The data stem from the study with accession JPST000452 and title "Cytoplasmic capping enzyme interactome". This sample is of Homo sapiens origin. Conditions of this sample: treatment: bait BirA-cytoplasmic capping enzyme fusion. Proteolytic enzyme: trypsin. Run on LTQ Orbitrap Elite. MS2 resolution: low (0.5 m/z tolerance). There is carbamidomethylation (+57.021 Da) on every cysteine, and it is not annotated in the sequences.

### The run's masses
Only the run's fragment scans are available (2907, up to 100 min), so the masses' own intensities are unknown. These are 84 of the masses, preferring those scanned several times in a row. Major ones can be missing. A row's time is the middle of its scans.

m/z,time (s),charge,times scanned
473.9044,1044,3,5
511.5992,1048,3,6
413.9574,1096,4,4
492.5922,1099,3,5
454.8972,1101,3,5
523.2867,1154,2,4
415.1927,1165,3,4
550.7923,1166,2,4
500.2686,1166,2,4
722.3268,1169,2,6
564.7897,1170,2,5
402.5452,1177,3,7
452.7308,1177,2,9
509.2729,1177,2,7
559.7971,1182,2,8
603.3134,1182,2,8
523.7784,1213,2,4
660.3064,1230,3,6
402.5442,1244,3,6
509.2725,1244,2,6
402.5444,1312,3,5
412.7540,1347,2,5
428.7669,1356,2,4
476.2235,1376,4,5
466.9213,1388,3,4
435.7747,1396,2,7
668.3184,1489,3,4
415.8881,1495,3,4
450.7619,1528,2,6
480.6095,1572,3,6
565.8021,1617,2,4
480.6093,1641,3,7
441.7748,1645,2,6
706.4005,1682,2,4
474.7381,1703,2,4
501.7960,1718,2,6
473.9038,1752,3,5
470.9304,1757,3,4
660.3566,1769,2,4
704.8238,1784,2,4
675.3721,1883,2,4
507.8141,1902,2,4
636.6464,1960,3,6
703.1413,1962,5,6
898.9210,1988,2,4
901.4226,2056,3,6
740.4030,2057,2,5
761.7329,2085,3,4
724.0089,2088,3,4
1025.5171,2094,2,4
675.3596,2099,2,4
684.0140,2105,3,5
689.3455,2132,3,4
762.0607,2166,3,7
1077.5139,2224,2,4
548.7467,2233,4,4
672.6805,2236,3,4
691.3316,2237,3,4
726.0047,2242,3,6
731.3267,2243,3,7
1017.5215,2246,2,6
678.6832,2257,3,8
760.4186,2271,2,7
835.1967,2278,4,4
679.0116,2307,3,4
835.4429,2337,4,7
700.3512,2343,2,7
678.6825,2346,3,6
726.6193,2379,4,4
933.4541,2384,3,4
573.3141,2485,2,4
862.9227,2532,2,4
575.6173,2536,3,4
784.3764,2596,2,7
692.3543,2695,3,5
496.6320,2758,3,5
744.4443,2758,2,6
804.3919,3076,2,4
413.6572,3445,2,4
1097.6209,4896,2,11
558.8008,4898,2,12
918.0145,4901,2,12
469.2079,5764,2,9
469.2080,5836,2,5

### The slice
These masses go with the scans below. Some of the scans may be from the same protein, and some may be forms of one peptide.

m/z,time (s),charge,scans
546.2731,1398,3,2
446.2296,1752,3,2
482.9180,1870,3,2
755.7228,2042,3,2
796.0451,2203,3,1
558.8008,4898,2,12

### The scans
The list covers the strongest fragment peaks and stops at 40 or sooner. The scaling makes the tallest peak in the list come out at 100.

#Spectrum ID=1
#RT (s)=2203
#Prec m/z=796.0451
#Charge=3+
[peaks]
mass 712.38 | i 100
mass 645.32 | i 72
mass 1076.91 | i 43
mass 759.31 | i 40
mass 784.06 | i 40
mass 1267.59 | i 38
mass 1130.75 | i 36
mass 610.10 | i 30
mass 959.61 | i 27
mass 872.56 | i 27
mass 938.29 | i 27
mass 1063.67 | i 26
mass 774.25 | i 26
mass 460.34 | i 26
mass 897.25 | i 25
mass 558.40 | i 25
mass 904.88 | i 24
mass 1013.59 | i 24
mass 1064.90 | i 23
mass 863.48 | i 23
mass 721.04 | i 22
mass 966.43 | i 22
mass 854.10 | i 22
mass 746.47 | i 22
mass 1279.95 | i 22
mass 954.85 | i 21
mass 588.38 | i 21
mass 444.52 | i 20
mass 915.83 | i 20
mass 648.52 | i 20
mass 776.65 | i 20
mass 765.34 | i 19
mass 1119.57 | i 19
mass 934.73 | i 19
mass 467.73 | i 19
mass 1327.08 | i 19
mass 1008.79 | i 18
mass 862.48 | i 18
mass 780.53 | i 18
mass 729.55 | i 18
Best match: SFPNAYNTAMAVCNSISNPVTK
Confidence: fairly confident, 90%
Protein: mRNA-capping enzyme (RNGTT, O60942)
Fragment annotation:
558.40: y5
610.10: y11 2+
645.32: y6
746.47: y14 2+
854.10: y16 2+
862.48: b16-H2O 2+
959.61: y9
966.43: b9
1076.91: y20 2+
1119.57: y10
1267.59: b12

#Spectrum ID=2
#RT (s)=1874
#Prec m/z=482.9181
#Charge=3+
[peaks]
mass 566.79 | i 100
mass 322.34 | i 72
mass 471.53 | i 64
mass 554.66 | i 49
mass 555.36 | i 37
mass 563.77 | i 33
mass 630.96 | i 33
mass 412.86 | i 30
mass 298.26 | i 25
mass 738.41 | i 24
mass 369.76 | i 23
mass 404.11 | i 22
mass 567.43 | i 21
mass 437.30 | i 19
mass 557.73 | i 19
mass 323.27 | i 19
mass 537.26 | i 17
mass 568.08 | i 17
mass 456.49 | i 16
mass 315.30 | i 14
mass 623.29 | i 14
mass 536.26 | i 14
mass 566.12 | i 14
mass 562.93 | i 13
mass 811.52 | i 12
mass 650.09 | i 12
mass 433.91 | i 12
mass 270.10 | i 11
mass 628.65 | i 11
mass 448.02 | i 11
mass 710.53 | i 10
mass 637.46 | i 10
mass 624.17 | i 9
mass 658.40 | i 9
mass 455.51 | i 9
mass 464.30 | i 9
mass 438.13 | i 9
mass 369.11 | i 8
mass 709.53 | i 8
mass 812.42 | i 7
Best match: WKPPSLN[+0.9840]SVDFR
Confidence: fairly confident, 95%
Protein: mRNA-capping enzyme (RNGTT, O60942)
Fragment annotation:
298.26: b2-NH3
315.30: b2
322.34: y2
369.76: y6 2+
412.86: b7 2+
437.30: y3
456.49: b8 2+
536.26: y4
563.77: b10 2+
566.79: y10 2+
623.29: y5
630.96: y11 2+
709.53: b6
738.41: y6

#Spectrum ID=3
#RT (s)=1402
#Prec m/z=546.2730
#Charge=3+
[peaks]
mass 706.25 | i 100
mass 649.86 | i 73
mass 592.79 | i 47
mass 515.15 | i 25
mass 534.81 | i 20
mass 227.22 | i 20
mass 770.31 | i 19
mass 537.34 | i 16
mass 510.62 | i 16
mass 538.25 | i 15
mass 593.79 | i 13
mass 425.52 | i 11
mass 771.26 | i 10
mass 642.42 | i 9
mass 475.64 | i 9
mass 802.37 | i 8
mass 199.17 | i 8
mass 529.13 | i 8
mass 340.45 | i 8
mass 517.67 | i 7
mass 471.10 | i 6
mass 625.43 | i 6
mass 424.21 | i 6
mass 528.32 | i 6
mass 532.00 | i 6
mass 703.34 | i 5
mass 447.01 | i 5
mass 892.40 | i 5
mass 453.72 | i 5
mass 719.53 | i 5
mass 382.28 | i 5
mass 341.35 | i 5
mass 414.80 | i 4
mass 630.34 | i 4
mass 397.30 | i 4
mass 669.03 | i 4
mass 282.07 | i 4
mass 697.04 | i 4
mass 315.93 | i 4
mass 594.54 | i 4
Best match: PELIGVHCTHGFNR
Confidence: confident, 99%
Protein: mRNA-capping enzyme (RNGTT, O60942)
Fragment annotation:
199.17: a2
227.22: b2
315.93: y5 2+
340.45: b3
425.52: a4
510.62: b5
515.15: y8 2+
630.34: y5
706.25: y12 2+

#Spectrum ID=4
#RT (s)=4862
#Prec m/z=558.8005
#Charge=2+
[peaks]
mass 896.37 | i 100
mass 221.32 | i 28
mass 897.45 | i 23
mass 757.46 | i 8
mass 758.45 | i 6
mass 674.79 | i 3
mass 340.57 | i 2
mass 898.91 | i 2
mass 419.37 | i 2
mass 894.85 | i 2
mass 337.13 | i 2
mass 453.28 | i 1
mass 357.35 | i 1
Best match: YGDHTLRVR
Confidence: tentative, 50%
Close rivals: anything else (tentative, 50%)
Protein: Interleukin-10 receptor subunit beta (IL10RB, Q08334), if the peptide is right
Fragment annotation:
221.32: b2
896.37: y7
897.45: y7 iso1

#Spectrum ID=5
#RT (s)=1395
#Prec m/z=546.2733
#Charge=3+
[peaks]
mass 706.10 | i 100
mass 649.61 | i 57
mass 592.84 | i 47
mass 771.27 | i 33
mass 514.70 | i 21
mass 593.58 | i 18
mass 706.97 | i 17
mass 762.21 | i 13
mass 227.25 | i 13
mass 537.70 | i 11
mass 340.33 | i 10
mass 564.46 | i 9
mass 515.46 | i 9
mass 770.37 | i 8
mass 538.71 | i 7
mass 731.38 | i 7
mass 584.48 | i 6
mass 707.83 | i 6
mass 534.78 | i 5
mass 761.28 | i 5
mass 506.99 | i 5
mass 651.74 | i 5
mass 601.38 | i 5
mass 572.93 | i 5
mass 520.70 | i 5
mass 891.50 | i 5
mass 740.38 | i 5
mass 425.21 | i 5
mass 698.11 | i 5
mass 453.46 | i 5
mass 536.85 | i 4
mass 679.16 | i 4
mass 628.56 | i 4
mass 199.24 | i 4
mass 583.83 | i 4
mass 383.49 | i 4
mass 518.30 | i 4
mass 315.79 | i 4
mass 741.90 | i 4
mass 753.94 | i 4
The same precursor as scan 3 and at about the same time. Recurring here: scan 3's b2, b3, y5 2+, y8 2+ and y12 2+.
Best match: PELIGVHCTHGFNR
Confidence: confident, 99%
Protein: mRNA-capping enzyme (RNGTT, O60942)
Fragment annotation:
199.24: a2
227.25: b2
315.79: y5 2+
340.33: b3
453.46: b4
514.70: y8 2+
564.46: y9 2+
572.93: b10 2+
592.84: y10 2+
601.38: b11 2+
649.61: y11 2+
706.10: y12 2+
731.38: y6
891.50: y7

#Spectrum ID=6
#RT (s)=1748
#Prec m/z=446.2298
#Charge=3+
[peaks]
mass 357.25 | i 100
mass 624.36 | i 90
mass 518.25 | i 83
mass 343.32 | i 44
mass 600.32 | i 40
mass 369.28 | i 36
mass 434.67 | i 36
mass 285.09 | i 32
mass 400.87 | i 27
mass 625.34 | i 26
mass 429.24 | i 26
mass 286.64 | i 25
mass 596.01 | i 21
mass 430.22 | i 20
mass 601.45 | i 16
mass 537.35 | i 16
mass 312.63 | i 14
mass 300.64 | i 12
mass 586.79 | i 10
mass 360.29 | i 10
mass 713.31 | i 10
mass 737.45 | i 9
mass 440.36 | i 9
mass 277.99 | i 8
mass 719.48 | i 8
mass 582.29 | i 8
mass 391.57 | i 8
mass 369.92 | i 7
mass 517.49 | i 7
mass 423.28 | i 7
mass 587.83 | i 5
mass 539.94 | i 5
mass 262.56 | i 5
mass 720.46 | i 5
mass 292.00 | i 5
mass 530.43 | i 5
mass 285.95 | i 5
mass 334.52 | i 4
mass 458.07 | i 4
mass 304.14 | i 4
Best match: FHPSMLSNYLK
Confidence: confident, 99%
Protein: mRNA-capping enzyme (RNGTT, O60942)
Fragment annotation:
285.09: b2
300.64: b5 2+
312.63: y5 2+
357.25: b6 2+
360.29: y6-H2O 2+
369.28: y6 2+
400.87: b7 2+
423.28: y3
434.67: y7 2+
440.36: p-H2O 3+
530.43: b9-H2O 2+
537.35: y4
582.29: b5-H2O
596.01: b10 2+
600.32: b5
601.45: b5 iso1
624.36: y5
625.34: y5 iso1
713.31: b6
719.48: y6-H2O
737.45: y6

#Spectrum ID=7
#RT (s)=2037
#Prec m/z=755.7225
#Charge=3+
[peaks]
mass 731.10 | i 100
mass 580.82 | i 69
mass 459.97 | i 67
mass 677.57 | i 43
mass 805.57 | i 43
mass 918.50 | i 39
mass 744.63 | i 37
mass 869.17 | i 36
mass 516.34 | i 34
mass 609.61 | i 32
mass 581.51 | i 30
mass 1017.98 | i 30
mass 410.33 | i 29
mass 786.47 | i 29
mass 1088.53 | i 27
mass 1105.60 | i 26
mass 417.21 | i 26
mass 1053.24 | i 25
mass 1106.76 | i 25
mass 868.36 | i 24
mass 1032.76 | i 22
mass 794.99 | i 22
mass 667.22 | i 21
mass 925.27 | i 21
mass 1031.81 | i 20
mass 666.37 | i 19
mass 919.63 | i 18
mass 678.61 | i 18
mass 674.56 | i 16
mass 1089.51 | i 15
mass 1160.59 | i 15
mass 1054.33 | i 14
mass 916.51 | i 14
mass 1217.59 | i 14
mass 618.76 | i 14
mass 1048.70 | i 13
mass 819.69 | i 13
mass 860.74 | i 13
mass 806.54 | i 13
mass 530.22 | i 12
Best match: DSTLIM[+15.9949]QLLRDNLTLWTSE
Confidence: leaning, 65%
Close rivals: anything else (doubtful, 35%)
Protein: 14-3-3 protein beta/alpha (YWHAB, P31946), if the peptide is right
Fragment annotation:
417.21: b4
459.97: b8 2+
516.34: b9 2+
674.56: y11 2+
677.57: b6
678.61: b6 iso1
731.10: y12 2+
794.99: y13 2+
805.57: b7
806.54: b7 iso1
918.50: b8
919.63: b8 iso1
925.27: y15 2+
1031.81: b9

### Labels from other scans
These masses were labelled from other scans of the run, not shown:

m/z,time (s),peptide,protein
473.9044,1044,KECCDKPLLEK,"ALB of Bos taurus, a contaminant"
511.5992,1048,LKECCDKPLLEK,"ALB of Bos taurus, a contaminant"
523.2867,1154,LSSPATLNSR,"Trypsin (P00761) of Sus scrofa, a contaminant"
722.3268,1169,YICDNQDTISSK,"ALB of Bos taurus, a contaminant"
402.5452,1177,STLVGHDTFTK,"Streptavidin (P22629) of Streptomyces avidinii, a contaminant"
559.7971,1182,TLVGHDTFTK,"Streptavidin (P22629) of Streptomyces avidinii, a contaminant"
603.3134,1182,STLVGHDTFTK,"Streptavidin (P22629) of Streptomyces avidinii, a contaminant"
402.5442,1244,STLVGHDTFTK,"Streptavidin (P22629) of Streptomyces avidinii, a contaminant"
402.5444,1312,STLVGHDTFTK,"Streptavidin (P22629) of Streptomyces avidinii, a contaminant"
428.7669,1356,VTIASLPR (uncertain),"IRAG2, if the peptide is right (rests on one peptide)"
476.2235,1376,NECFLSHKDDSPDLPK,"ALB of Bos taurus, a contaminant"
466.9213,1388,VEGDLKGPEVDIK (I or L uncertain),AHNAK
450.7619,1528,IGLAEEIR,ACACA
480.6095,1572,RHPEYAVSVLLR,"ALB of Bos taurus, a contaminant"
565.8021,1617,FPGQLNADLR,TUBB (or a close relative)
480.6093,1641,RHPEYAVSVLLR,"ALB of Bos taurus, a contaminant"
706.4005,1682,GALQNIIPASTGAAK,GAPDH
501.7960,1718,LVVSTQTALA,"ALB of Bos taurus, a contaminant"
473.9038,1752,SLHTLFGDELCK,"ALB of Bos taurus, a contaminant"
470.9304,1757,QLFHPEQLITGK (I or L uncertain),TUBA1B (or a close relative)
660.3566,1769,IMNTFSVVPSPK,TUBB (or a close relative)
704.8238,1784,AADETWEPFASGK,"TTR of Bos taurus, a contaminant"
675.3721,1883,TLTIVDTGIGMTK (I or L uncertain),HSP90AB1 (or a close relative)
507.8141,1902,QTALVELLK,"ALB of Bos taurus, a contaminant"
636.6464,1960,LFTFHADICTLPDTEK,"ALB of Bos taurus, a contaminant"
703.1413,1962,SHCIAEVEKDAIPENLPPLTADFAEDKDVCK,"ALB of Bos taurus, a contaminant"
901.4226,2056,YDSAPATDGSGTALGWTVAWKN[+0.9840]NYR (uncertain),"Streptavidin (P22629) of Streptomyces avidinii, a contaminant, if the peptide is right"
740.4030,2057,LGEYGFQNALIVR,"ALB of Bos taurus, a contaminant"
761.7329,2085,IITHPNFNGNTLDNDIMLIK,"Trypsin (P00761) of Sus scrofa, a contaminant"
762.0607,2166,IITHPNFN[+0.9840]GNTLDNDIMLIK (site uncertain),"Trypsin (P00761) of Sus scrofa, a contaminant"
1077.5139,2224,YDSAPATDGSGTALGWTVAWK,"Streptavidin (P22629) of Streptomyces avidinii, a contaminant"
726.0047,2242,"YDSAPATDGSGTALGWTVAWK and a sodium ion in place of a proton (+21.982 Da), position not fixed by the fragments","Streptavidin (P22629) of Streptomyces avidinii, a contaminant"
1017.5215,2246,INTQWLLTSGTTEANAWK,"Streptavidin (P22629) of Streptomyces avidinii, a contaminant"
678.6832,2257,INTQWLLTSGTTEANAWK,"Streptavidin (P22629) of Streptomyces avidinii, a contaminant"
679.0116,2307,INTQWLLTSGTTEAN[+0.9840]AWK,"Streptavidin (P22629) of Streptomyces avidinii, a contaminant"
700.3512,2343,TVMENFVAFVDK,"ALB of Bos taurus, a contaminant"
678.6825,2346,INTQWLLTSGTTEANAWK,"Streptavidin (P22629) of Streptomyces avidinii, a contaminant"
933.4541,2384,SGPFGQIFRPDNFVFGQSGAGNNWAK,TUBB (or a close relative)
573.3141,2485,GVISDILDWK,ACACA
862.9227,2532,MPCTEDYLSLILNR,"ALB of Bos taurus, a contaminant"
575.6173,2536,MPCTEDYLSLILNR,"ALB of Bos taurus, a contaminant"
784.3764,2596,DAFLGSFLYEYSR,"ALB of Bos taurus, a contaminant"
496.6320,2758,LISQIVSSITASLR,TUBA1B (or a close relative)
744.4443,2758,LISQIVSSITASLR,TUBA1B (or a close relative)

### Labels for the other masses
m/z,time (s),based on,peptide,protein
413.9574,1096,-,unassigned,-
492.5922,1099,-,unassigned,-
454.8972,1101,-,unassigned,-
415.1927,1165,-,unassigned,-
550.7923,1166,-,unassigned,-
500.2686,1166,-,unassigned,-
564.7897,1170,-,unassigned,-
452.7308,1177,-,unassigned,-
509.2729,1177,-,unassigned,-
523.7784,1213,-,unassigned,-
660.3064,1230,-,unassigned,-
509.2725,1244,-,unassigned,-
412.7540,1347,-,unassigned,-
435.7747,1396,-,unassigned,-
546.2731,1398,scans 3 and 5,PELIGVHCTHGFNR,RNGTT
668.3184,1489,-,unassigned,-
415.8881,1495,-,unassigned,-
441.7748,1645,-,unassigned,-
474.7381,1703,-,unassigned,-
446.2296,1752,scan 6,FHPSMLSNYLK,RNGTT
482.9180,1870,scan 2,WKPPSLN[+0.9840]SVDFR,RNGTT
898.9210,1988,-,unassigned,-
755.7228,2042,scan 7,DSTLIM[+15.9949]QLLRDNLTLWTSE (uncertain),"YWHAB, if the peptide is right"
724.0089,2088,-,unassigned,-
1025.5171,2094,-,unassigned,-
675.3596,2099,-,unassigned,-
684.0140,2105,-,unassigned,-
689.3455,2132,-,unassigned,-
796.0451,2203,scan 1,SFPNAYNTAMAVCNSISNPVTK,RNGTT
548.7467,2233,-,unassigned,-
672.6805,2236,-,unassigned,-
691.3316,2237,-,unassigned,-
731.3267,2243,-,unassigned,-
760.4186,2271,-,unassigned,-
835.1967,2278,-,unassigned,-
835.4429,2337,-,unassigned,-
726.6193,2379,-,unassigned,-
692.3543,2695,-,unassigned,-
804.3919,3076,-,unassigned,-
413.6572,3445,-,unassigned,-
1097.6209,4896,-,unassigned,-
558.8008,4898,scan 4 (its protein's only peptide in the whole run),YGDHTLRVR (uncertain),"IL10RB, if the peptide is right (rests on one peptide)"
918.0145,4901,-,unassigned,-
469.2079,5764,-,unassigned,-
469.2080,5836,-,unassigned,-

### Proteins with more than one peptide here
- Scans 1, 2, 3, 5 and 6: 4 peptides of mRNA-capping enzyme (RNGTT, O60942). These scans cover residues 45-55, 119-132, 459-470 and 534-555 of its 597 residues.